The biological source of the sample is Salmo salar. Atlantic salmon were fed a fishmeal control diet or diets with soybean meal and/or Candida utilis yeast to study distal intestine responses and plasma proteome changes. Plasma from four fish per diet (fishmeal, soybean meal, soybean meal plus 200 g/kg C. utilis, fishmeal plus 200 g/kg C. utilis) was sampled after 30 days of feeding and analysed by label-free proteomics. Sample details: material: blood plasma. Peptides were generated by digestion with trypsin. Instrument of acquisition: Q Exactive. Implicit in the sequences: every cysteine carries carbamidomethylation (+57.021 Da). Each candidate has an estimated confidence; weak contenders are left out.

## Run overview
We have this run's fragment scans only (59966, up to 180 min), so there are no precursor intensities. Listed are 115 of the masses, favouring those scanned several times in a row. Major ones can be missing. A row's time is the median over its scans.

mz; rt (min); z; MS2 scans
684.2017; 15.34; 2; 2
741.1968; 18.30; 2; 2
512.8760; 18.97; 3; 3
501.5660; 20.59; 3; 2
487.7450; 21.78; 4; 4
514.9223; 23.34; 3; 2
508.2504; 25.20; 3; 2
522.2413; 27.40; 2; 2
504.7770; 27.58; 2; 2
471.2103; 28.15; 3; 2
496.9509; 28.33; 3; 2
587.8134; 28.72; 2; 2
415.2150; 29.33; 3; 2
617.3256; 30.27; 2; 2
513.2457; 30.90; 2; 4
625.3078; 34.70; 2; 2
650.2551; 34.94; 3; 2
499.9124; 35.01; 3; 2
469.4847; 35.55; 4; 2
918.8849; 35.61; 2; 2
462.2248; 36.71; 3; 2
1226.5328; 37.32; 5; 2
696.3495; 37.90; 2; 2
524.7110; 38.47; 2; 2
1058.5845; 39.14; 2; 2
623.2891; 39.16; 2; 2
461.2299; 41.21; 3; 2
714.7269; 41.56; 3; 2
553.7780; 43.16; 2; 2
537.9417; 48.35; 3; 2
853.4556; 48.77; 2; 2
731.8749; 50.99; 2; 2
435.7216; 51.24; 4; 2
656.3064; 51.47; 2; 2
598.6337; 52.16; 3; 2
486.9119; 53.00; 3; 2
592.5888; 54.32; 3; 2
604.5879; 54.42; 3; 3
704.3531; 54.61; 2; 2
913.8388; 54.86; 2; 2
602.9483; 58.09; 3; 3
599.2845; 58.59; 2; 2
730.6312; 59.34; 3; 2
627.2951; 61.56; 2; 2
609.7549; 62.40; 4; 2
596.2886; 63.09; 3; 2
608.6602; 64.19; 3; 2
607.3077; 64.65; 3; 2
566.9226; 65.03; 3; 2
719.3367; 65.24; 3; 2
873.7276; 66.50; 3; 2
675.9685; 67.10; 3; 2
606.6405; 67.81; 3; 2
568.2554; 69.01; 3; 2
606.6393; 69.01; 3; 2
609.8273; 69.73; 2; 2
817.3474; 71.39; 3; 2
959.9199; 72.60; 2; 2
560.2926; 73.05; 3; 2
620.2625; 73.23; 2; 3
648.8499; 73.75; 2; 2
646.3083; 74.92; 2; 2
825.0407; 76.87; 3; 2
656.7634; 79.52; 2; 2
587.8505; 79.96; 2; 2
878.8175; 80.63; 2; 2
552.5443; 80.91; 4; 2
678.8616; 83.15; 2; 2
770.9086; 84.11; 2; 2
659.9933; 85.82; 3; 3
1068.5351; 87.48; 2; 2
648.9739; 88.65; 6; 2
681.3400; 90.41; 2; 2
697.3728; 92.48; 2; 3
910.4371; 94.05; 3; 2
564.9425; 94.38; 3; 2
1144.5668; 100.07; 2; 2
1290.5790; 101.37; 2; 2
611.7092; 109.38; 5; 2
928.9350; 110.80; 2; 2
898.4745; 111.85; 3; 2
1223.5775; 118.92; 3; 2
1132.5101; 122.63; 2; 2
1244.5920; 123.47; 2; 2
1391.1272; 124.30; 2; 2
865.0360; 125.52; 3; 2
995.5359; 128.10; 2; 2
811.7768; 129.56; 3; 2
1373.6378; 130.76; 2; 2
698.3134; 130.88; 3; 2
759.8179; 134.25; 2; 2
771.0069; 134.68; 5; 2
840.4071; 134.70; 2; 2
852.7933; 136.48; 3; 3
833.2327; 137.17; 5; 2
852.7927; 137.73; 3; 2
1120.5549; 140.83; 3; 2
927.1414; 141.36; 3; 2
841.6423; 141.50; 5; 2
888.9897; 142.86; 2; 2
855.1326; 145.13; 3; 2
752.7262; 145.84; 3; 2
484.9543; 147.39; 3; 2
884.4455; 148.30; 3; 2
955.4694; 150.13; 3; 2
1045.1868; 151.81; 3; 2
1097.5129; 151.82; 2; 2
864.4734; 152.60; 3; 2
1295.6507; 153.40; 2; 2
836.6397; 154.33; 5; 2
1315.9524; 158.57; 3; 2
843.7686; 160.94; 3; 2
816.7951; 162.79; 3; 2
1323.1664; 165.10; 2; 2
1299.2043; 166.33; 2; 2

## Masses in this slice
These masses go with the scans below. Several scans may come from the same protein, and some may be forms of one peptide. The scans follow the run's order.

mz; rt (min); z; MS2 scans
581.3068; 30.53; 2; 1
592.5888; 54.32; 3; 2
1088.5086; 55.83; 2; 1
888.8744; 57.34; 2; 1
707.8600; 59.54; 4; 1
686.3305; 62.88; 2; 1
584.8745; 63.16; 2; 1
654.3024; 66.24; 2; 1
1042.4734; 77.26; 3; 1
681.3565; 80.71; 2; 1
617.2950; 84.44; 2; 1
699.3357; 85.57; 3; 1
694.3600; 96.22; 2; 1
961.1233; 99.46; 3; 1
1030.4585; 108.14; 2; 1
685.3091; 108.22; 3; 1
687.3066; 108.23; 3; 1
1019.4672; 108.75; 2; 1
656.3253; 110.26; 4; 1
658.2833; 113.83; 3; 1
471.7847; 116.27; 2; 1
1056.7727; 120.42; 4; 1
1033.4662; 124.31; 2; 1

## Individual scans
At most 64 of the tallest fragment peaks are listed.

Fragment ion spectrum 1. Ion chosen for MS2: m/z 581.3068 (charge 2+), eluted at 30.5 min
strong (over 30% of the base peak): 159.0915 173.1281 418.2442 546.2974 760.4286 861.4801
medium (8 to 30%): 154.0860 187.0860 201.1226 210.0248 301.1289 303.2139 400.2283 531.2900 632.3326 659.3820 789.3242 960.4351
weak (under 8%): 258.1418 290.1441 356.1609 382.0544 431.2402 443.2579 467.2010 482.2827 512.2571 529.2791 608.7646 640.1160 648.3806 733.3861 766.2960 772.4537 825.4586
Potential peptides:
1) GGWTTIQN(+0.98)RK, probability 90%
2) GGWTTIQ(+0.98)NRK, probability 5%
The site of the modification is ambiguous.
From: Fibrinogen beta chain (LOC106578170, A0A1S3NAJ7)
Interpreted peaks (first sequence): imm(W) = 159.0915, b3 = 301.1289, y2 = 303.2139, y3-H2O = 400.2283, y3 = 418.2442, y7^2 = 431.2402, y4 = 546.2974, y5 = 659.3820, y6 = 760.4286, y7 = 861.4801

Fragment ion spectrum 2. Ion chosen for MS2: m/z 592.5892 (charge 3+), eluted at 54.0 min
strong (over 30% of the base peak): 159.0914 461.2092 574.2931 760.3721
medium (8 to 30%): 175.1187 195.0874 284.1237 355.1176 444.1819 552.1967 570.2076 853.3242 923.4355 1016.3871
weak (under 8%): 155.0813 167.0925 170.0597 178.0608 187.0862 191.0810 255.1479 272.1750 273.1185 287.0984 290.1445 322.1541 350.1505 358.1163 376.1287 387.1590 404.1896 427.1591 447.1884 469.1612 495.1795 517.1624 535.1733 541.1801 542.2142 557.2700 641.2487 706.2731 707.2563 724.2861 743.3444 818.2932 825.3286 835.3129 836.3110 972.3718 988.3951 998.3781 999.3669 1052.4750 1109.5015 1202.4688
Potential peptides:
1) GHCNTPGEYWLGNDR, probability 99%
From: Fibrinogen beta chain (LOC106578170, A0A1S3NAJ7)
Interpreted peaks: int(PG) = 155.0813, imm(W) = 159.0914, a2 = 167.0925, y1 = 175.1187, b3^2 = 178.0608, b2 = 195.0874, y2-NH3 = 273.1185, int(PGE) = 284.1237, int(GND) = 287.0984, y2 = 290.1445, int(YW-CO) = 322.1541, int(YW) = 350.1505, b3 = 355.1176, int(CNT-H2O) = 358.1163, int(CNT) = 376.1287, y3-NH3 = 387.1590, y3 = 404.1896, y4-NH3 = 444.1819, int(PGEY) = 447.1884, y4 = 461.2092, b4 = 469.1612, a5 = 542.2142, b5-H2O = 552.1967, y5-NH3 = 557.2700, b5 = 570.2076, y5 = 574.2931, b7-H2O = 706.2731, b7-NH3 = 707.2563, b7 = 724.2861, y6-NH3 = 743.3444, y6 = 760.3721, a8 = 825.3286, b8-H2O = 835.3129, b8-H2O iso1 = 836.3110, b8 = 853.3242, y7 = 923.4355, a9 = 988.3951, b9-H2O = 998.3781, b9-NH3 = 999.3669, b9 = 1016.3871, y8 = 1052.4750, y9 = 1109.5015, b10 = 1202.4688

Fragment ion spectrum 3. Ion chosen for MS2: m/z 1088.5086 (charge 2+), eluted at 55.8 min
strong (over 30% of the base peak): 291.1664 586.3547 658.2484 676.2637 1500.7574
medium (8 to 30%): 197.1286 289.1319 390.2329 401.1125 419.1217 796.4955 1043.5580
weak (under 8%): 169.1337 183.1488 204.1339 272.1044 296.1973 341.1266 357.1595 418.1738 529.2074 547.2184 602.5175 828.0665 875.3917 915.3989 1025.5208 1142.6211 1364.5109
Potential peptides:
1) EECKEPCTVSCPIPVVSGK, probability 99%
From: Fibrinogen beta chain (LOC106578170, A0A1S3NAJ7)
Interpreted peaks: int(PV-CO) = 169.1337, int(PV) = 197.1286, y2 = 204.1339, int(CK) = 289.1319, y3 = 291.1664, int(PVV) = 296.1973, y4 = 390.2329, b3-H2O = 401.1125, int(ECK) = 418.1738, b3 = 419.1217, b4-H2O = 529.2074, b4 = 547.2184, y6 = 586.3547, b5-H2O = 658.2484, b5 = 676.2637, y8 = 796.4955, y10 = 1043.5580, y11 = 1142.6211, y14 = 1500.7574

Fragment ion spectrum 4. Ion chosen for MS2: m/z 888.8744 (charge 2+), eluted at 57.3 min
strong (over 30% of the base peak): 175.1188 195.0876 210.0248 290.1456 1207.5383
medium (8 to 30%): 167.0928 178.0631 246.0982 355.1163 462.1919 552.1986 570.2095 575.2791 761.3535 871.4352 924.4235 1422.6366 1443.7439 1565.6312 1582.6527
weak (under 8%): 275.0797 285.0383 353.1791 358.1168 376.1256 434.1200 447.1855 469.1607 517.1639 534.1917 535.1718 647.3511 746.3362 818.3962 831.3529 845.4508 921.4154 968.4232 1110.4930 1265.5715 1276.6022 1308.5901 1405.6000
Compared with scan 2, the neutral mass is about 0.99 Da heavier. Shared peaks include that scan's b2, b3, b4, b5, y1 and y2. Shifted by that mass: scan 2's y4 to 462.1919, y5 to 575.2791, y6 to 761.3535, y7 to 924.4235, y9 to 1110.4930.
Potential peptides:
1) GHCNTPGEYWLGN(+0.98)DR, probability 99%
From: Fibrinogen beta chain (LOC106578170, A0A1S3NAJ7)
Interpreted peaks: a2 = 167.0928, y1 = 175.1188, b2 = 195.0876, int(CN) = 275.0797, y2 = 290.1456, b3 = 355.1163, int(CNT-H2O) = 358.1168, int(CNT) = 376.1256, int(PGEY) = 447.1855, y4 = 462.1919, b4 = 469.1607, b5-H2O = 552.1986, b5 = 570.2095, y5 = 575.2791, y6 = 761.3535, y7 = 924.4235, y9 = 1110.4930, y10 = 1207.5383, y11 = 1308.5901, y12-NH3 = 1405.6000, y12 = 1422.6366, y13-NH3 = 1565.6312, y13 = 1582.6527

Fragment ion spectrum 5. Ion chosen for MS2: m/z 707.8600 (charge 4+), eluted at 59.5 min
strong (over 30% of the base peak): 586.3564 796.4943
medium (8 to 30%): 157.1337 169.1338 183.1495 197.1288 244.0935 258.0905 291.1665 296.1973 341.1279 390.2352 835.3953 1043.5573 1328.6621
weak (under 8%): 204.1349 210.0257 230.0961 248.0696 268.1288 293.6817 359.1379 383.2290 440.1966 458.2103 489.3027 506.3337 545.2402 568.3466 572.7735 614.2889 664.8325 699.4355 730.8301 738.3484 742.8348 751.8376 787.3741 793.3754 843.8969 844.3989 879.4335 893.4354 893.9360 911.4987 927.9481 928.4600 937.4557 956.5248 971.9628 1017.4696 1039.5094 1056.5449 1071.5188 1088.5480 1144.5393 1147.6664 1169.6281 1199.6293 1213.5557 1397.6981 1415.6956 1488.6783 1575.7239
Relative to scan 3, this peptide measures about 652.41 Da heavier. Recurring here: scan 3's y2, y3, y4, y6, y8 and y10. Moved by the same mass: scan 3's b3 to 1071.5188 (b9 here), b4 to 1199.6293 (b10 here), b5 to 1328.6621 (b11 here).
Potential peptides:
1) AILAQREECKEPCTVSCPIPVVSGK, probability 99%
From: Fibrinogen beta chain (LOC106578170, A0A1S3NAJ7)
Interpreted peaks: a2 = 157.1337, int(PV-CO) = 169.1338, int(PV) = 197.1288, y2 = 204.1349, int(PC-CO) = 230.0961, int(SC) = 248.0696, int(PC) = 258.0905, y3 = 291.1665, y6^2 = 293.6817, int(PVV) = 296.1973, int(PCT-H2O) = 341.1279, int(PCT) = 359.1379, int(PVVS) = 383.2290, y4 = 390.2352, int(PCTV) = 458.2103, y5 = 489.3027, int(PIPVV) = 506.3337, int(PCTVS) = 545.2402, y6-H2O = 568.3466, y6 = 586.3564, b11^2 = 664.8325, y7 = 699.4355, b13^2 = 793.3754, y8 = 796.4943, b14-NH3^2 = 835.3953, b14^2 = 843.8969, y22^3 = 844.3989, b15^2 = 893.4354, b15^2 iso1 = 893.9360, b8 = 911.4987, b16-H2O^2 = 927.9481, y9 = 956.5248, y10 = 1043.5573, b9 = 1071.5188, b10 = 1199.6293, b11 = 1328.6621

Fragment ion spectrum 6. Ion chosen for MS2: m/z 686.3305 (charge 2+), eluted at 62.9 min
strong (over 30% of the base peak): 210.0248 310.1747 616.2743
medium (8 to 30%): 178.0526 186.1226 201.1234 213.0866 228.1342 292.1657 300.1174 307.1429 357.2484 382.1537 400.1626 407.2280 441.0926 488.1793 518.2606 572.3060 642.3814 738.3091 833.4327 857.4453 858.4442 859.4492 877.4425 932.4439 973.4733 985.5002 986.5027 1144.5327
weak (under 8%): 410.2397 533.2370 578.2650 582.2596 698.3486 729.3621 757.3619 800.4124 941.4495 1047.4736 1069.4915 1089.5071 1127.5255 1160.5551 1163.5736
Potential peptides:
1) VQPDSFYQPYK, probability 99%
From: Fibrinogen beta chain (LOC106578170, A0A1S3NAJ7)
Interpreted peaks: b2 = 228.1342, y2-H2O = 292.1657, int(PDS) = 300.1174, y2 = 310.1747, y3 = 407.2280, y4-NH3 = 518.2606, y5 = 698.3486, int(PDSFYQ) = 738.3091, y7 = 932.4439, y8 = 1047.4736, y9 = 1144.5327

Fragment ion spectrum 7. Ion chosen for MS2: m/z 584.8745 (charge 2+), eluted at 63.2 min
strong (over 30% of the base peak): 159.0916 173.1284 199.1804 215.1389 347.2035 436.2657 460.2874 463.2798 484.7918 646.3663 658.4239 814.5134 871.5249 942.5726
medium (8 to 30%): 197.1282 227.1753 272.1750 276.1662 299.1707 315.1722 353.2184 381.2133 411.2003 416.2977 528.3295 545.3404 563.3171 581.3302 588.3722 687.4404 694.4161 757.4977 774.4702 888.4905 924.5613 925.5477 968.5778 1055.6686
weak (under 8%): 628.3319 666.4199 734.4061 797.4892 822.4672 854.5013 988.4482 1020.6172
Potential peptides:
1) ILQGVLEKIR, probability 99%
From: Fibrinogen beta chain (LOC106578170, A0A1S3NAJ7)
Interpreted peaks: a2 = 199.1804, b2 = 227.1753, int(LQG) = 299.1707, y3 = 416.2977, y8-NH3^2 = 463.2798, y9^2 = 528.3295, y4 = 545.3404, y5 = 658.4239, y6 = 757.4977, y7-NH3 = 797.4892, y7 = 814.5134, y8-H2O = 924.5613, y8-NH3 = 925.5477, y8 = 942.5726
Likely also present: TVPPSVSLLQK [z=2] - b6 = 581.3302, y5 = 588.3722, y6 = 687.4404, y7 = 774.4702, y8 = 871.5249, y9 = 968.5778

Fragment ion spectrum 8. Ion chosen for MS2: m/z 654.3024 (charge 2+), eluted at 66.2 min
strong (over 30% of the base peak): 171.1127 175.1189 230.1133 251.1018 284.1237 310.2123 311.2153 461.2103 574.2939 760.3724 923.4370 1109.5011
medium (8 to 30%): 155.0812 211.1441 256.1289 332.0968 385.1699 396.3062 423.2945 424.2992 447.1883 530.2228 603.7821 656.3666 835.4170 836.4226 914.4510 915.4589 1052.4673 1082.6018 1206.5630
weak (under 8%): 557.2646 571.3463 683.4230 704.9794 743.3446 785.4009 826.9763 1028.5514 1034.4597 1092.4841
Compared with scan 2, the neutral mass is about 468.16 Da lighter. Shared peaks include scan 2's y1, y4, y5, y6, y7 and y9. Shifted by that mass: that scan's b7 to 256.1289 (b3 here), b8 to 385.1699 (b4 here).
Potential peptides:
1) TPGEYWLGNDR, probability 99%
From: Fibrinogen beta chain (LOC106578170, A0A1S3NAJ7)
Interpreted peaks: int(PG) = 155.0812, a2 = 171.1127, y1 = 175.1189, b3 = 256.1289, int(PGE) = 284.1237, b4 = 385.1699, int(PGEY) = 447.1883, y4 = 461.2103, b5-H2O = 530.2228, y5-NH3 = 557.2646, y5 = 574.2939, y10^2 = 603.7821, y6-NH3 = 743.3446, y6 = 760.3724, y7 = 923.4370, y8-H2O = 1034.4597, y9-NH3 = 1092.4841, y9 = 1109.5011, y10 = 1206.5630

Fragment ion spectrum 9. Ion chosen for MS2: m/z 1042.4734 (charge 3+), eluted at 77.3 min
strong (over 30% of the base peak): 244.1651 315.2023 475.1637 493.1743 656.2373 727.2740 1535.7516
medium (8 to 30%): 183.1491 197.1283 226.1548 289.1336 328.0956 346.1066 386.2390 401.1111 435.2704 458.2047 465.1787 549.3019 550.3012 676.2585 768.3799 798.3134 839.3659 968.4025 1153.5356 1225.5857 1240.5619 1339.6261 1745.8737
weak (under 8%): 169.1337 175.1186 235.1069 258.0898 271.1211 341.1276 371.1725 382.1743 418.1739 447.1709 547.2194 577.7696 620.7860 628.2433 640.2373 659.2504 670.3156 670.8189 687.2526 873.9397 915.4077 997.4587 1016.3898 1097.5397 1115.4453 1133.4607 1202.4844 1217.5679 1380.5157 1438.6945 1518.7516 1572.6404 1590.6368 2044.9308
Compared with scan 3, this peptide measures about 949.40 Da heavier. The peaks in common include that scan's b4 and b5. Shifted by that mass: scan 3's y2 to 1153.5356 (y9 here), y3 to 1240.5619 (y10 here), y4 to 1339.6261 (y11 here), y6 to 1535.7516 (y13 here), y8 to 1745.8737 (y15 here).
Potential peptides:
1) EECKEPCTVSCPIPVVSGKECEDIFR, probability 99%
From: Fibrinogen beta chain (LOC106578170, A0A1S3NAJ7)
Interpreted peaks: y1 = 175.1186, int(CPI) = 371.1725, b3-H2O = 401.1111, int(ECK) = 418.1739, y3 = 435.2704, int(PCTV) = 458.2047, b4 = 547.2194, y4 = 550.3012, y10^2 = 620.7860, y11^2 = 670.3156, y11^2 iso1 = 670.8189, b5 = 676.2585, y13^2 = 768.3799, y6 = 839.3659, y7 = 968.4025, b8-H2O = 1016.3898, b9-H2O = 1115.4453, b9 = 1133.4607, y9 = 1153.5356, b10-H2O = 1202.4844, y21^2 = 1225.5857, y10 = 1240.5619, y11 = 1339.6261, b11 = 1380.5157, y12 = 1438.6945, y13 = 1535.7516, b13-H2O = 1572.6404, b13 = 1590.6368, y15 = 1745.8737

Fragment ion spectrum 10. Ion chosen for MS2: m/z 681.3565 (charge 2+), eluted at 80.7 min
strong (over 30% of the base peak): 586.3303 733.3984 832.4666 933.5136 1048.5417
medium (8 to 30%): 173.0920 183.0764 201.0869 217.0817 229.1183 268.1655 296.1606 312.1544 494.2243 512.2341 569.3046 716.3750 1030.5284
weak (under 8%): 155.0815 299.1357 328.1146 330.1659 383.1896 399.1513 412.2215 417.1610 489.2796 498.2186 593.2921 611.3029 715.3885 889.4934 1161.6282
Potential peptides:
1) EAIDTVFPSNIR, probability 99%
From: Fibrinogen beta chain (LOC106578170, A0A1S3NAJ7)
Interpreted peaks: a2 = 173.0920, b2-H2O = 183.0764, b2 = 201.0869, int(DT) = 217.0817, int(ID) = 229.1183, b3-H2O = 296.1606, int(PSN) = 299.1357, int(IDT-H2O) = 312.1544, int(IDT) = 330.1659, int(PSNI) = 412.2215, y4 = 489.2796, b5-H2O = 512.2341, y5-NH3 = 569.3046, y5 = 586.3303, b6-H2O = 611.3029, y6-H2O = 715.3885, y6-NH3 = 716.3750, y6 = 733.3984, y7 = 832.4666, y8 = 933.5136, y9-H2O = 1030.5284, y9 = 1048.5417, y10 = 1161.6282

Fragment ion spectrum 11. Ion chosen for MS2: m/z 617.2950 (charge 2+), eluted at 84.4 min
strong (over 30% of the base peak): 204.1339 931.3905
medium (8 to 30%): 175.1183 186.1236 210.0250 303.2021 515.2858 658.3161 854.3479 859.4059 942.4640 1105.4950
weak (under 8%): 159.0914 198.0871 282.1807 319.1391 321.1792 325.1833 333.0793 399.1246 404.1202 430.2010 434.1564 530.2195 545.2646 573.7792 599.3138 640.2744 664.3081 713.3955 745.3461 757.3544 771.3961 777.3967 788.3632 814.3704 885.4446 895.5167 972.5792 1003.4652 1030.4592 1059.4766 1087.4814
Potential peptides:
1) SGFGNIAFDVGK and a sodium ion in place of a proton (+21.982 Da), position not fixed by the fragments, probability 90%
From: Fibrinogen beta chain (LOC106578170, A0A1S3NAJ7)
Interpreted peaks: y2-H2O = 186.1236, y2 = 204.1339, y3 = 303.2021, int(FGN) = 319.1391, y10^2 = 545.2646, y11^2 = 573.7792, y6 = 658.3161, y7 = 771.3961, y8 = 885.4446, b9 = 931.3905, y9 = 942.4640, b10 = 1030.4592, b11 = 1087.4814

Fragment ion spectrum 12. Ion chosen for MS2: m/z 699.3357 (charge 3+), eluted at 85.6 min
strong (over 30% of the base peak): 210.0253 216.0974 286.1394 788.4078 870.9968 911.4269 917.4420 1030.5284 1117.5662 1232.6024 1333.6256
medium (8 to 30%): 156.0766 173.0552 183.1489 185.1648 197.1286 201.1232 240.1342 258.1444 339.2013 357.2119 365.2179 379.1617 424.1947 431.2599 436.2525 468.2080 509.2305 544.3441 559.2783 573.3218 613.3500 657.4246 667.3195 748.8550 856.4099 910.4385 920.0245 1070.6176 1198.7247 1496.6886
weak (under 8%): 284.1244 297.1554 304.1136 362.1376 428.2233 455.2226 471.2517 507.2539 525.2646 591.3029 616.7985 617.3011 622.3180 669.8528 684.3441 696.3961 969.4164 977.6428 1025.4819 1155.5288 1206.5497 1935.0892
Potential peptides:
1) GDLVSQYTDSLESQHAFAK, probability 99%
From: Fibrinogen beta chain (LOC106578170, A0A1S3NAJ7)
Interpreted peaks: b2 = 173.0552, y2-NH3 = 201.1232, int(SQ) = 216.0974, a3 = 258.1444, b3 = 286.1394, int(TDS) = 304.1136, y3 = 365.2179, int(SQY) = 379.1617, int(SQHA) = 424.1947, y4 = 436.2525, y9-NH3^2 = 507.2539, y10^2 = 559.2783, y5 = 573.3218, y11^2 = 616.7985, y11^2 iso1 = 617.3011, y12^2 = 667.3195, y6-NH3 = 684.3441, y13^2 = 748.8550, y7 = 788.4078, y15^2 = 856.4099, y8 = 917.4420, y9 = 1030.5284, y10 = 1117.5662, y11 = 1232.6024, y12 = 1333.6256, y13 = 1496.6886

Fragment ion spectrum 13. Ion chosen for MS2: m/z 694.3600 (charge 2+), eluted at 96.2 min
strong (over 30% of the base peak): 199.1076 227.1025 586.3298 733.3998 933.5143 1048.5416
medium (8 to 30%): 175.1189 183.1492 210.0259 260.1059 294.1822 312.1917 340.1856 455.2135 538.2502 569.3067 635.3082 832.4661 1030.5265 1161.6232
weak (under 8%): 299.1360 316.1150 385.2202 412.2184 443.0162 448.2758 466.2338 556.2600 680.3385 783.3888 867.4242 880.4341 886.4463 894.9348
Relative to scan 10, this peptide measures about 26.01 Da heavier. Shared peaks include scan 10's y5, y6, y7, y8, y9 and y10.
Potential peptides:
1) (+26.02)-EAIDTVFPSNIR, probability 90%
From: Fibrinogen beta chain (LOC106578170, A0A1S3NAJ7)
Interpreted peaks: y1 = 175.1189, a2 = 199.1076, b2 = 227.1025, int(PSN) = 299.1360, a3 = 312.1917, b3 = 340.1856, y3-NH3 = 385.2202, int(PSNI) = 412.2184, b4 = 455.2135, b5-H2O = 538.2502, b5 = 556.2600, y5-NH3 = 569.3067, y5 = 586.3298, y6 = 733.3998, y7 = 832.4661, y8 = 933.5143, y9-H2O = 1030.5265, y9 = 1048.5416, y10 = 1161.6232

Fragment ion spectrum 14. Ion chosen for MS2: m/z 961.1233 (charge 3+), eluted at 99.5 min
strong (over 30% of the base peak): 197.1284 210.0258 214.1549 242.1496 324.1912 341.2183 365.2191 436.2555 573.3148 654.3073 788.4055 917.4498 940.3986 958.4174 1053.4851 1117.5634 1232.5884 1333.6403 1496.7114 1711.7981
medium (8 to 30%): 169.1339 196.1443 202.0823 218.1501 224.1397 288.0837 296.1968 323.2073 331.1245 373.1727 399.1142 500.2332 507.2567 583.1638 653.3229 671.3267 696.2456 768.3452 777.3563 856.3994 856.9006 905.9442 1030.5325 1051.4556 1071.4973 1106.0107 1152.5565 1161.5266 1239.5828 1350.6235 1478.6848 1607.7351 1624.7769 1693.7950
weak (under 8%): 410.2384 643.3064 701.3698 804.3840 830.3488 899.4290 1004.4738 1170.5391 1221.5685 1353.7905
Against scan 12, the neutral mass is about 785.36 Da heavier. Recurring here: scan 12's y7, y8, y9, y10, y11, y12, y13 and y15^2. Shifted by that mass: that scan's b2 to 958.4174 (b9 here), b3 to 1071.4973 (b10 here).
Potential peptides:
1) QLVSNEN(+0.98)GDLVSQYTDSLESQHAFAK, probability 90%
From: Fibrinogen beta chain (LOC106578170, A0A1S3NAJ7)
Interpreted peaks: int(SN) = 202.0823, a2 = 214.1549, y2 = 218.1501, b2-H2O = 224.1397, b2 = 242.1496, int(N(+0.98)GD) = 288.0837, b3-H2O = 323.2073, b3-NH3 = 324.1912, int(SNE) = 331.1245, b3 = 341.2183, y3 = 365.2191, b4-H2O = 410.2384, y4 = 436.2555, y9-NH3^2 = 507.2567, y5 = 573.3148, b6-H2O = 653.3229, b6-NH3 = 654.3073, y6 = 701.3698, b7-H2O = 768.3452, y7 = 788.4055, y15^2 = 856.3994, y15^2 iso1 = 856.9006, y8-H2O = 899.4290, y16^2 = 905.9442, y8 = 917.4498, b9-H2O = 940.3986, b9 = 958.4174, y9 = 1030.5325, b10-H2O = 1053.4851, b10 = 1071.4973, y20^2 = 1106.0107, y10 = 1117.5634, b11-H2O = 1152.5565, y21-H2O^2 = 1161.5266, y21^2 = 1170.5391, y11 = 1232.5884, b12-H2O = 1239.5828, y12 = 1333.6403, y13-H2O = 1478.6848, y13 = 1496.7114, y14-NH3 = 1607.7351, y14 = 1624.7769, y15-H2O = 1693.7950, y15 = 1711.7981

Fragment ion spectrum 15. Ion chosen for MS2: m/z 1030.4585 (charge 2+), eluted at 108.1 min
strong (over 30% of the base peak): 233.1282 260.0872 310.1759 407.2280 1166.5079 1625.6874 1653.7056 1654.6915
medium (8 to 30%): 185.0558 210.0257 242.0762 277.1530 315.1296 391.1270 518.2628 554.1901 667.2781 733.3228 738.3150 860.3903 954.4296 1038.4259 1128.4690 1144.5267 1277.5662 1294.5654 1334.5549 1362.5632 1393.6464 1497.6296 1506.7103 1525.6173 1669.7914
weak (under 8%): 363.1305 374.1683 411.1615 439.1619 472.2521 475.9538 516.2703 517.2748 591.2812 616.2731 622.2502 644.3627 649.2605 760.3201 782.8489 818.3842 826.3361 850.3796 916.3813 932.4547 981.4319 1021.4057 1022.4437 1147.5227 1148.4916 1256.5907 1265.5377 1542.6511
Against scan 6, this peptide measures about 688.26 Da heavier. Shared peaks include that scan's y2, y3 and y7.
Potential peptides:
1) DSGMYLVQPDSFYQPYK with a sodium ion in place of a proton (+21.982 Da); the site is not settled, probability 90%
From: Fibrinogen beta chain (LOC106578170, A0A1S3NAJ7)
Interpreted peaks: b2-H2O = 185.0558, b3-H2O = 242.0762, b3 = 260.0872, int(YL) = 277.1530, y2 = 310.1759, a4 = 363.1305, b4 = 391.1270, y3 = 407.2280, int(SGMY) = 439.1619, y4-H2O = 517.2748, y4-NH3 = 518.2628, b5 = 554.1901, b6-H2O = 649.2605, b6 = 667.2781, y7 = 932.4547, b10 = 1128.4690, y9-H2O = 1148.4916, y9 = 1166.5079, y10-NH3 = 1277.5662, y10 = 1294.5654, b12 = 1362.5632, y11 = 1393.6464, a13 = 1497.6296, y12 = 1506.7103, b13 = 1525.6173, a14 = 1625.6874, b14 = 1653.7056, y13 = 1669.7914

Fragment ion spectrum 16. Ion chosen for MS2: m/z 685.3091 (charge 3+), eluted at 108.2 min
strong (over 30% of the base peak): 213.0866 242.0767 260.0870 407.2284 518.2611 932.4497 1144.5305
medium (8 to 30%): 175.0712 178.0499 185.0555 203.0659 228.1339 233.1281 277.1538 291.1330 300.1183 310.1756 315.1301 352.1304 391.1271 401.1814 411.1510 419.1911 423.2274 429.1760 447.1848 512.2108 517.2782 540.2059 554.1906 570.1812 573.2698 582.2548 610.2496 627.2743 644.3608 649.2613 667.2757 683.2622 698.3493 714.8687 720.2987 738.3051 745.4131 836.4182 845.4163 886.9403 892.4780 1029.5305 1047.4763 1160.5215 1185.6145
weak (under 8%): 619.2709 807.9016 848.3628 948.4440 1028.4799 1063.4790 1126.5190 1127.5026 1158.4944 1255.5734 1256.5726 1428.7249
Against scan 15, this peptide measures about 6.00 Da lighter. Recurring here: that scan's b3, y2, y3 and y7.
Potential peptides:
1) DSGM(+15.99)YLVQPDSFYQPYK, probability 98%
From: Fibrinogen beta chain (LOC106578170, A0A1S3NAJ7)
Interpreted peaks: a2 = 175.0712, b2-H2O = 185.0555, b2 = 203.0659, int(PD) = 213.0866, int(VQ) = 228.1339, b3-H2O = 242.0767, b3 = 260.0870, int(YL) = 277.1538, int(PDS) = 300.1183, y2 = 310.1756, y3 = 407.2284, int(PDSF) = 447.1848, y4-H2O = 517.2782, y4-NH3 = 518.2611, b5 = 570.1812, int(PDSFY) = 610.2496, b6-CH4SO = 619.2709, y5 = 698.3493, int(PDSFYQ) = 738.3051, y6 = 845.4163, y7 = 932.4497, y8 = 1047.4763, y9-H2O = 1126.5190, y9-NH3 = 1127.5026, y9 = 1144.5305
Likely also present: GIITGWGWGVHFTPAESLK [z=3] - y6 = 644.3608, y7 = 745.4131, y8 = 892.4780, y9 = 1029.5305, y13 = 1428.7249

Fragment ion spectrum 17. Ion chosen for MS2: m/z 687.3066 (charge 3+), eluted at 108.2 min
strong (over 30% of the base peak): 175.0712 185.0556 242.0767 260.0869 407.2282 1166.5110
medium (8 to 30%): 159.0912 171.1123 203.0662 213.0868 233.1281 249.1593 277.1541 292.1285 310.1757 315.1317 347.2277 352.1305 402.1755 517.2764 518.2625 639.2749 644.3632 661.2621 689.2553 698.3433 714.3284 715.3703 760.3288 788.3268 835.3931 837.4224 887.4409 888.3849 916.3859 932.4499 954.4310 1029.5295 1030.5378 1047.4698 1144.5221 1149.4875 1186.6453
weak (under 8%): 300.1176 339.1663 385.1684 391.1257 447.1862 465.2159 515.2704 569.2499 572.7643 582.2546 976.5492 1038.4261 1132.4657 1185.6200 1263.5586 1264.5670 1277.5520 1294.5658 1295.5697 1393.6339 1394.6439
The same neutral mass and time as scan 15, whose b3, b4, y2, y3, y7, y9, y10 and y11 recur. So this is probably the same peptide, although on its own this scan gives no match.
Potential peptides: none found

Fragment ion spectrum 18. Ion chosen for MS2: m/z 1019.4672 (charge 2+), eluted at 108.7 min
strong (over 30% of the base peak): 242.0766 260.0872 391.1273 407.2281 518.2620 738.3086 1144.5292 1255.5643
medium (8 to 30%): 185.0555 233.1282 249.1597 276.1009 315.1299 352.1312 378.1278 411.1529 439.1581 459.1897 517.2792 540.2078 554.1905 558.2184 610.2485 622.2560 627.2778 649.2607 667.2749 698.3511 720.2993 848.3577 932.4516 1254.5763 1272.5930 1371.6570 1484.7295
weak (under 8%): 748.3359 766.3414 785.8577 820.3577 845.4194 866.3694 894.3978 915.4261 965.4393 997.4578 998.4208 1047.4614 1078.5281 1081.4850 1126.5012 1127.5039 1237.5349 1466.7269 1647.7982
Against scan 16, this peptide measures about 15.99 Da lighter. Shared peaks include that scan's b3, y3, y5, y6, y7 and y9. Moved by the same mass: that scan's b5 to 554.1905.
Potential peptides:
1) DSGMYLVQPDSFYQPYK, probability 99%
From: Fibrinogen beta chain (LOC106578170, A0A1S3NAJ7)
Interpreted peaks: b2-H2O = 185.0555, b3-H2O = 242.0766, b3 = 260.0872, int(SGM) = 276.1009, int(GMY) = 352.1312, b4 = 391.1273, y3 = 407.2281, y4-H2O = 517.2792, y4-NH3 = 518.2620, b5 = 554.1905, int(PDSFY) = 610.2485, b6-H2O = 649.2607, b6 = 667.2749, y5 = 698.3511, int(PDSFYQ) = 738.3086, b7-H2O = 748.3359, b7 = 766.3414, y6 = 845.4194, b8 = 894.3978, y7-NH3 = 915.4261, y7 = 932.4516, y9-NH3 = 1127.5039, y9 = 1144.5292, y10-H2O = 1254.5763, y10-NH3 = 1255.5643, y10 = 1272.5930, y11 = 1371.6570, y12-H2O = 1466.7269, y12 = 1484.7295, y13 = 1647.7982

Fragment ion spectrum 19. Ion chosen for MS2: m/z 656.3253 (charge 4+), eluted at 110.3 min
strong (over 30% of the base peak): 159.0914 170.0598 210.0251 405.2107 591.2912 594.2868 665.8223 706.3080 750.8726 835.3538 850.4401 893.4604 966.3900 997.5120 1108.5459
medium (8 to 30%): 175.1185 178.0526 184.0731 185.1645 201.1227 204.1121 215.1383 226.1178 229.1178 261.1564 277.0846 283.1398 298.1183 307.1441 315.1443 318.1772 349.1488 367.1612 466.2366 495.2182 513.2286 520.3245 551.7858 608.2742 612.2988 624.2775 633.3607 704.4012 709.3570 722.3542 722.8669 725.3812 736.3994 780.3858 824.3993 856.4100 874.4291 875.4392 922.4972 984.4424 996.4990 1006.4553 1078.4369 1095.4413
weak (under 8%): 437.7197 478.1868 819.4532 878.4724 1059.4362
Potential peptides:
1) ISQLTKQGPTEVLMEMEDWSGNK isolated at M+1, probability 90%
From: Fibrinogen beta chain (LOC106578170, A0A1S3NAJ7)
Interpreted peaks: imm(W) = 159.0914, b2 = 201.1227, y2 = 261.1564, int(QGP) = 283.1398, y3 = 318.1772, y4 = 405.2107, y5 = 591.2912, y6 = 706.3080, y7 = 835.3538, parent^3 = 874.4291, y8 = 966.3900, y9 = 1095.4413

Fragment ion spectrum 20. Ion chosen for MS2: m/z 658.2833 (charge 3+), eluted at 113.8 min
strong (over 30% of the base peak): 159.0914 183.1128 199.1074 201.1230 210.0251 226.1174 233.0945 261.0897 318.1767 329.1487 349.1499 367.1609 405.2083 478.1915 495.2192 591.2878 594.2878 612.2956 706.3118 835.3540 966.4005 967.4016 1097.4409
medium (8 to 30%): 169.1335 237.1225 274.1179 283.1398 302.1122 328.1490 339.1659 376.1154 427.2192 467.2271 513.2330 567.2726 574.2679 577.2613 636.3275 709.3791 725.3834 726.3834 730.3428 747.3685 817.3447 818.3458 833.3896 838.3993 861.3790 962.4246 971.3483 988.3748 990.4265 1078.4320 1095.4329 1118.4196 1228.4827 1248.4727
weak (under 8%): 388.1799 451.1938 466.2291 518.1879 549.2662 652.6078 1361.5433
Potential peptides:
1) QGPTEVLMEMEDWSGNK with a sodium ion in place of a proton (+21.982 Da); the site is not settled, probability 90%
From: Fibrinogen beta chain (LOC106578170, A0A1S3NAJ7)
Interpreted peaks: imm(W) = 159.0914, int(PT) = 199.1074, int(ME-CO) = 233.0945, int(ME) = 261.0897, int(WS) = 274.1179, b3 = 283.1398, int(DW) = 302.1122, y3 = 318.1767, int(PTE) = 328.1490, b4-NH3 = 367.1609, int(MED) = 376.1154, y4-NH3 = 388.1799, y4 = 405.2083, int(PTEV) = 427.2192, b5-H2O = 495.2192, b5 = 513.2330, int(EDWS) = 518.1879, y5-NH3 = 574.2679, y5 = 591.2878, b6-H2O = 594.2878, b6 = 612.2956, parent-NH3^3 = 652.6078, y6 = 706.3118, b7 = 725.3834, y7-H2O = 817.3447, y7 = 835.3540, b8-H2O = 838.3993, y8 = 966.4005, y8 iso1 = 967.4016, b9-NH3 = 990.4265, y10 = 1248.4727, y11 = 1361.5433

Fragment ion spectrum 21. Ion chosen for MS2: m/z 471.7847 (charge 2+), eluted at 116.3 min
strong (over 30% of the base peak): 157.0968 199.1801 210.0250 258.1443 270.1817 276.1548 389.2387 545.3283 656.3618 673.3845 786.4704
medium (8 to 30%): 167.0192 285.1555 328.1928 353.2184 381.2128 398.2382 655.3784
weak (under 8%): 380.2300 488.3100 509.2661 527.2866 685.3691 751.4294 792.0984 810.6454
Potential peptides:
1) (+43.01)-ILQGVLEK, probability 85%
2) anything else, probability 15%
From: Fibrinogen beta chain (LOC106578170, A0A1S3NAJ7)
Interpreted peaks: b1 = 157.0968, y2-H2O = 258.1443, b2 = 270.1817, y2 = 276.1548, int(QGV) = 285.1555, y6-H2O^2 = 328.1928, b3-H2O = 380.2300, b3-NH3 = 381.2128, y3 = 389.2387, b3 = 398.2382, y4 = 488.3100, y5 = 545.3283, y6-H2O = 655.3784, y6-NH3 = 656.3618, y6 = 673.3845, y7 = 786.4704

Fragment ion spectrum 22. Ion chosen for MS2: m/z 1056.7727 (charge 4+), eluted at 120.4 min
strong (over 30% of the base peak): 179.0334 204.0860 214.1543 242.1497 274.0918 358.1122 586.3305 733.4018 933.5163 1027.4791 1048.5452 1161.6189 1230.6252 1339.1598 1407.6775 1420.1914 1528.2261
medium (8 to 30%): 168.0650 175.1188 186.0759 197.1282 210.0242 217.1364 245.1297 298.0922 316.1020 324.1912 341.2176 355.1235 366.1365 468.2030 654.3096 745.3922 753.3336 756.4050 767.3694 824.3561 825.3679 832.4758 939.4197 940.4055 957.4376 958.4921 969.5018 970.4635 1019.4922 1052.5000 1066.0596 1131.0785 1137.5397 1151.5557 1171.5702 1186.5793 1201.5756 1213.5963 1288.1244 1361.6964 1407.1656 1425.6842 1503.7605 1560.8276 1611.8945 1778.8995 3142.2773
Potential peptides:
1) QLVSNENGDLVSQYTDSLESQHAFAKEAIDTVFPSNIR isolated at M+1, probability 80%
2) QLVSNENGDLVSQ(+0.98)YTDSLESQHAFAKEAIDTVFPSNIR, probability 5%
The extra dalton could be deamidation or an isotope peak.
From: Fibrinogen beta chain (LOC106578170, A0A1S3NAJ7)
Interpreted peaks (first sequence): y1 = 175.1188, a2 = 214.1543, b2 = 242.1497, int(FP) = 245.1297, b3-NH3 = 324.1912, b3 = 341.2176, y5 = 586.3305, b6-NH3 = 654.3096, y6 = 733.4018, y13^2 = 745.3922, b7-H2O = 767.3694, b8-NH3 = 825.3679, y7 = 832.4758, y8 = 933.5163, b9-H2O = 939.4197, b9-NH3 = 940.4055, b9 = 957.4376, y17^2 = 958.4921, y9 = 1048.5452, b10-H2O = 1052.5000, y19^2 = 1066.0596, b11-H2O = 1151.5557, y10 = 1161.6189, y22^2 = 1230.6252, y23^2 = 1288.1244, y12 = 1361.6964, y25^2 = 1420.1914, y14 = 1560.8276

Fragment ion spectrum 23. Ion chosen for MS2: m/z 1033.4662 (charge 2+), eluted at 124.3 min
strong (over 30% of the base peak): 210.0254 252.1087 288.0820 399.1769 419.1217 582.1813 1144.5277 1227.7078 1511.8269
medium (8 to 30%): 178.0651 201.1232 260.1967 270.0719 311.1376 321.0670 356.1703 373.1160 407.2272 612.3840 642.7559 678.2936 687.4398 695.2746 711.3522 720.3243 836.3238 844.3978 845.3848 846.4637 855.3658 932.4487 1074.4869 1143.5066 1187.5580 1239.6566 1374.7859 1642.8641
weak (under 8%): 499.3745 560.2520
Potential peptides:
1) (+27.99)-DSGMYLVQPDSFYQPYK, probability 40%
2) anything else, probability 60%
From: Fibrinogen beta chain (LOC106578170, A0A1S3NAJ7), if the peptide is right
Interpreted peaks: b3-H2O = 270.0719, b3 = 288.0820, y3 = 407.2272, b4 = 419.1217, b5 = 582.1813, b6 = 695.2746, y7 = 932.4487, y9 = 1144.5277

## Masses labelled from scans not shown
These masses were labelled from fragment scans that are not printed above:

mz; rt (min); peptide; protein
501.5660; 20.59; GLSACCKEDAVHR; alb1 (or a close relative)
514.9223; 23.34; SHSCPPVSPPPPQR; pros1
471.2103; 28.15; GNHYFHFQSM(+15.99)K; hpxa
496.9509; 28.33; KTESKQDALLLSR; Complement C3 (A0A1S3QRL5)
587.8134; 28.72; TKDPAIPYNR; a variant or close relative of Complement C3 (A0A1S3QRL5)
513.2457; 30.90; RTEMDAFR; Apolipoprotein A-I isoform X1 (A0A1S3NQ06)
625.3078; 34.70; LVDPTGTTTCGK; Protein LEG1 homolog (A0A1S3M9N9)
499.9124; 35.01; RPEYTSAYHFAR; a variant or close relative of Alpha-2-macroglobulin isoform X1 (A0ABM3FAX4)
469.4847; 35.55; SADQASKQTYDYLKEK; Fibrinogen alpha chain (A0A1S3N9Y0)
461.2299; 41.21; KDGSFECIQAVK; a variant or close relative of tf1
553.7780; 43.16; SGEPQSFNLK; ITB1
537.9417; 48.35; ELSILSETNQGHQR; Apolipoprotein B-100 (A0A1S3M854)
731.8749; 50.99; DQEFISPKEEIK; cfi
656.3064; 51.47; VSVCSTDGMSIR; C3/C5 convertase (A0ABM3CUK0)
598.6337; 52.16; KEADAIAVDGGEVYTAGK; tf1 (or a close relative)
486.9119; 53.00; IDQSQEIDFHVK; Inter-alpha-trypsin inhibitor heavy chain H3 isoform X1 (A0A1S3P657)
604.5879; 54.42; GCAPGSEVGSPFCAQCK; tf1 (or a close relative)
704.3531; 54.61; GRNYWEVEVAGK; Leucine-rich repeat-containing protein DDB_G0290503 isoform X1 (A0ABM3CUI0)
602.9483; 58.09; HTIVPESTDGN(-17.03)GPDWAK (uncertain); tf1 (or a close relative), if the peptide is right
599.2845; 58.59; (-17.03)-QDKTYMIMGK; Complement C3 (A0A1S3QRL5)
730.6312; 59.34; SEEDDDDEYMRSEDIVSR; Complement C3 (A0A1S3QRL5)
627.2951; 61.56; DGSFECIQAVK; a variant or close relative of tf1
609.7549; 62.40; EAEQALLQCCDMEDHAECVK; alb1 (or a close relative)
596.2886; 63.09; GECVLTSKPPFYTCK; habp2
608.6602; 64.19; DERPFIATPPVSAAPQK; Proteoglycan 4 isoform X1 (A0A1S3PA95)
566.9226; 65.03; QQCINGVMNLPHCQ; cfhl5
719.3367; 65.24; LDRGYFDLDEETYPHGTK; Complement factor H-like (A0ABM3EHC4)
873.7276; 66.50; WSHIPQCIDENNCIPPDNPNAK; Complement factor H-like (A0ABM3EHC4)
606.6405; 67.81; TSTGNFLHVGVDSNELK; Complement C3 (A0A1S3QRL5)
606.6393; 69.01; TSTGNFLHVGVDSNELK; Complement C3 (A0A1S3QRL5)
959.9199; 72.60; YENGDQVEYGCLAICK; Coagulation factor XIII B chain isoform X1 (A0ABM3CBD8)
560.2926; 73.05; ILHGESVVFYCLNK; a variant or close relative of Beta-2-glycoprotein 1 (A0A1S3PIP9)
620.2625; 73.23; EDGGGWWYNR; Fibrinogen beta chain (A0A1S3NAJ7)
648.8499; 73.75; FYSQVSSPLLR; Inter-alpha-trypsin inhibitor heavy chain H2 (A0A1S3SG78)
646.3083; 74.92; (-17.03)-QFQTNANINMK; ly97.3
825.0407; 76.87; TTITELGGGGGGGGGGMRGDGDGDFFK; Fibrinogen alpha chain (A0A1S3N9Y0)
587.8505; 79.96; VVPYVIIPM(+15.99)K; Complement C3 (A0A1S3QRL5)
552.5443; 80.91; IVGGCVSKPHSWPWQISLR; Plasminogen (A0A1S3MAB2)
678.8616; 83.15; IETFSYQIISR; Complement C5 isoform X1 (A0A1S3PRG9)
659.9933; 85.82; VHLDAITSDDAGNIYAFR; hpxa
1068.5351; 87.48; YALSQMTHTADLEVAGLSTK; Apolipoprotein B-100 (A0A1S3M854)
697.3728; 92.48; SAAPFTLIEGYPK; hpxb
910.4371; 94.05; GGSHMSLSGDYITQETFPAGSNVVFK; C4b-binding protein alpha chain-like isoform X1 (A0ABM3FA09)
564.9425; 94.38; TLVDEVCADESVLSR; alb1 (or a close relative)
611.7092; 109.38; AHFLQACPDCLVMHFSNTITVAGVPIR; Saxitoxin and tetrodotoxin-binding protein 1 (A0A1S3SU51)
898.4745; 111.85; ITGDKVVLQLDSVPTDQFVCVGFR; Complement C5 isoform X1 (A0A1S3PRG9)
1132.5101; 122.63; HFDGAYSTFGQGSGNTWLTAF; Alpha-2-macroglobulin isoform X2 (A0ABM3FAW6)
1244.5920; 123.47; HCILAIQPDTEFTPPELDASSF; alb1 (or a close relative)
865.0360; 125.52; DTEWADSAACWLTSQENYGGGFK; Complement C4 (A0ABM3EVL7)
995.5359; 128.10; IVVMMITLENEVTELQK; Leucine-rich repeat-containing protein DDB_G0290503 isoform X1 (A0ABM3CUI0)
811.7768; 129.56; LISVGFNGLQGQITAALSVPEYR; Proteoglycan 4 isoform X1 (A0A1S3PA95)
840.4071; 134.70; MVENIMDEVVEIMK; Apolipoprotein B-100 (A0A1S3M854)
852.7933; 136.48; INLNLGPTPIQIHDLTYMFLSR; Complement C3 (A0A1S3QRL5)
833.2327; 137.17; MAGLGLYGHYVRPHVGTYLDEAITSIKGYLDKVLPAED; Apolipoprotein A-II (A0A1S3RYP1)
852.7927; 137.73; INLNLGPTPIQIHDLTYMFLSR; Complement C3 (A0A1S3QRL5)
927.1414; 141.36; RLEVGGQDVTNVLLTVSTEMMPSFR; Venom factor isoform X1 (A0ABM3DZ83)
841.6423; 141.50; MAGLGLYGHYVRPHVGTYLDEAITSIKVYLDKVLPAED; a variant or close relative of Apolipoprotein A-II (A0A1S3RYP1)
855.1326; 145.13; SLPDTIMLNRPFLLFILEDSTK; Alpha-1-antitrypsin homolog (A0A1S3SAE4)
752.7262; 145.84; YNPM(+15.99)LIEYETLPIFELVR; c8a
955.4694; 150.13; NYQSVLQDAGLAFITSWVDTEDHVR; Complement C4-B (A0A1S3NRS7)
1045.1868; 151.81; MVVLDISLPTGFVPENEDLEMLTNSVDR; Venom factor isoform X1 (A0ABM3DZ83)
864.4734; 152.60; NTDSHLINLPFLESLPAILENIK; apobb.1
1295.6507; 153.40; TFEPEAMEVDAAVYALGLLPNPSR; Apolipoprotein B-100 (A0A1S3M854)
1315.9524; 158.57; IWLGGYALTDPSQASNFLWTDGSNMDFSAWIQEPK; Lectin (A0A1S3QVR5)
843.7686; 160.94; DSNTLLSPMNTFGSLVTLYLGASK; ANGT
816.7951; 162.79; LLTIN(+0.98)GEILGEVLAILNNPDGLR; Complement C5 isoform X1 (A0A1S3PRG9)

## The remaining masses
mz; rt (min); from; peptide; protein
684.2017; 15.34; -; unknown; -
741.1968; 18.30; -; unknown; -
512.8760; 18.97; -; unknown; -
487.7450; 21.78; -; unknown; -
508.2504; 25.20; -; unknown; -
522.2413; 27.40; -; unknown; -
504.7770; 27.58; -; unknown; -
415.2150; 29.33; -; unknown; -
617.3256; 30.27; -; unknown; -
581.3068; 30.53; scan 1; GGWTTIQN(+0.98)RK (site uncertain); Fibrinogen beta chain (A0A1S3NAJ7)
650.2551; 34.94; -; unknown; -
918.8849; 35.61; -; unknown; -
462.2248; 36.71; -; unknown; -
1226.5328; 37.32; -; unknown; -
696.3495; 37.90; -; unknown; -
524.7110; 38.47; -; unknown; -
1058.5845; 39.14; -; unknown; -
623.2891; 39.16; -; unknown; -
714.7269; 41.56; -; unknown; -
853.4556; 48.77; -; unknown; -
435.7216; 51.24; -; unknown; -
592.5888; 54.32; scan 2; GHCNTPGEYWLGNDR; Fibrinogen beta chain (A0A1S3NAJ7)
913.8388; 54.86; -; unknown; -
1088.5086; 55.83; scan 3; EECKEPCTVSCPIPVVSGK; Fibrinogen beta chain (A0A1S3NAJ7)
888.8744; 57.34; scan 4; GHCNTPGEYWLGN(+0.98)DR; Fibrinogen beta chain (A0A1S3NAJ7)
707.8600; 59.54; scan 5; AILAQREECKEPCTVSCPIPVVSGK; Fibrinogen beta chain (A0A1S3NAJ7)
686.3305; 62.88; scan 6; VQPDSFYQPYK; Fibrinogen beta chain (A0A1S3NAJ7)
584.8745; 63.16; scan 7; ILQGVLEKIR; Fibrinogen beta chain (A0A1S3NAJ7)
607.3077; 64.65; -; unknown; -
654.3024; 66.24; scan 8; TPGEYWLGNDR; Fibrinogen beta chain (A0A1S3NAJ7)
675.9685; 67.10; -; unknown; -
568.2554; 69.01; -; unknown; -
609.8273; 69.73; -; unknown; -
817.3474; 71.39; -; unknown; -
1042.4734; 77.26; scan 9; EECKEPCTVSCPIPVVSGKECEDIFR; Fibrinogen beta chain (A0A1S3NAJ7)
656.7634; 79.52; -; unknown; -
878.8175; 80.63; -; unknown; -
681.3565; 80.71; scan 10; EAIDTVFPSNIR; Fibrinogen beta chain (A0A1S3NAJ7)
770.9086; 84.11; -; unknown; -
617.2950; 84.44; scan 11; SGFGNIAFDVGK plus a sodium ion in place of a proton (+21.982 Da), site not determined; Fibrinogen beta chain (A0A1S3NAJ7)
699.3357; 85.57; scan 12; GDLVSQYTDSLESQHAFAK; Fibrinogen beta chain (A0A1S3NAJ7)
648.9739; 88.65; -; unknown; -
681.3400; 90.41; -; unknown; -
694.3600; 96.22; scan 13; (+26.02)-EAIDTVFPSNIR; Fibrinogen beta chain (A0A1S3NAJ7)
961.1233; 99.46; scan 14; QLVSNEN(+0.98)GDLVSQYTDSLESQHAFAK; Fibrinogen beta chain (A0A1S3NAJ7)
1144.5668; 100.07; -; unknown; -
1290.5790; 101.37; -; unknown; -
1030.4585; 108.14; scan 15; DSGMYLVQPDSFYQPYK + a sodium ion in place of a proton (+21.982 Da) (site open); Fibrinogen beta chain (A0A1S3NAJ7)
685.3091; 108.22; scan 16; DSGM(+15.99)YLVQPDSFYQPYK; Fibrinogen beta chain (A0A1S3NAJ7)
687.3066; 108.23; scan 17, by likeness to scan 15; DSGMYLVQPDSFYQPYK with a sodium ion in place of a proton (+21.982 Da) (unlocalised); Fibrinogen beta chain (A0A1S3NAJ7)
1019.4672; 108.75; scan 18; DSGMYLVQPDSFYQPYK; Fibrinogen beta chain (A0A1S3NAJ7)
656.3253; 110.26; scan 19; ISQLTKQGPTEVLMEMEDWSGNK isolated at M+1; Fibrinogen beta chain (A0A1S3NAJ7)
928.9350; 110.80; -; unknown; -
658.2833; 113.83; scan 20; QGPTEVLMEMEDWSGNK + a sodium ion in place of a proton (+21.982 Da) (site open); Fibrinogen beta chain (A0A1S3NAJ7)
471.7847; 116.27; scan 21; (+43.01)-ILQGVLEK; Fibrinogen beta chain (A0A1S3NAJ7)
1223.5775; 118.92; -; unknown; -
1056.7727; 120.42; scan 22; QLVSNENGDLVSQYTDSLESQHAFAKEAIDTVFPSNIR isolated at M+1 (uncertain); Fibrinogen beta chain (A0A1S3NAJ7)
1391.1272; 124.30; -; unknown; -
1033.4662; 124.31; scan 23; (+27.99)-DSGMYLVQPDSFYQPYK (only a guess); Fibrinogen beta chain (A0A1S3NAJ7), if the peptide is right
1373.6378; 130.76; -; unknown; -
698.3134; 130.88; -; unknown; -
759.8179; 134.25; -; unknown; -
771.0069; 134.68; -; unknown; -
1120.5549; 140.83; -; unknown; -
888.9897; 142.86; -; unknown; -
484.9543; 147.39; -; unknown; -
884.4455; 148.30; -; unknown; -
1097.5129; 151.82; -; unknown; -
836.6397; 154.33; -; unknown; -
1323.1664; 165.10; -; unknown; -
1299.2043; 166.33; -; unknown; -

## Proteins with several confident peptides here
- Scans 1, 2, 3, 4, 5, 6, 7, 8, 9, 10, 11, 12, 13, 14, 15, 16, 18, 19, 20, 21 and 22: 17 peptides of Fibrinogen beta chain (LOC106578170, A0A1S3NAJ7). These scans cover residues 155-202, 211-242, 247-263, 273-282 and 297-346 of its 486 residues. Scan 23 may belong here too.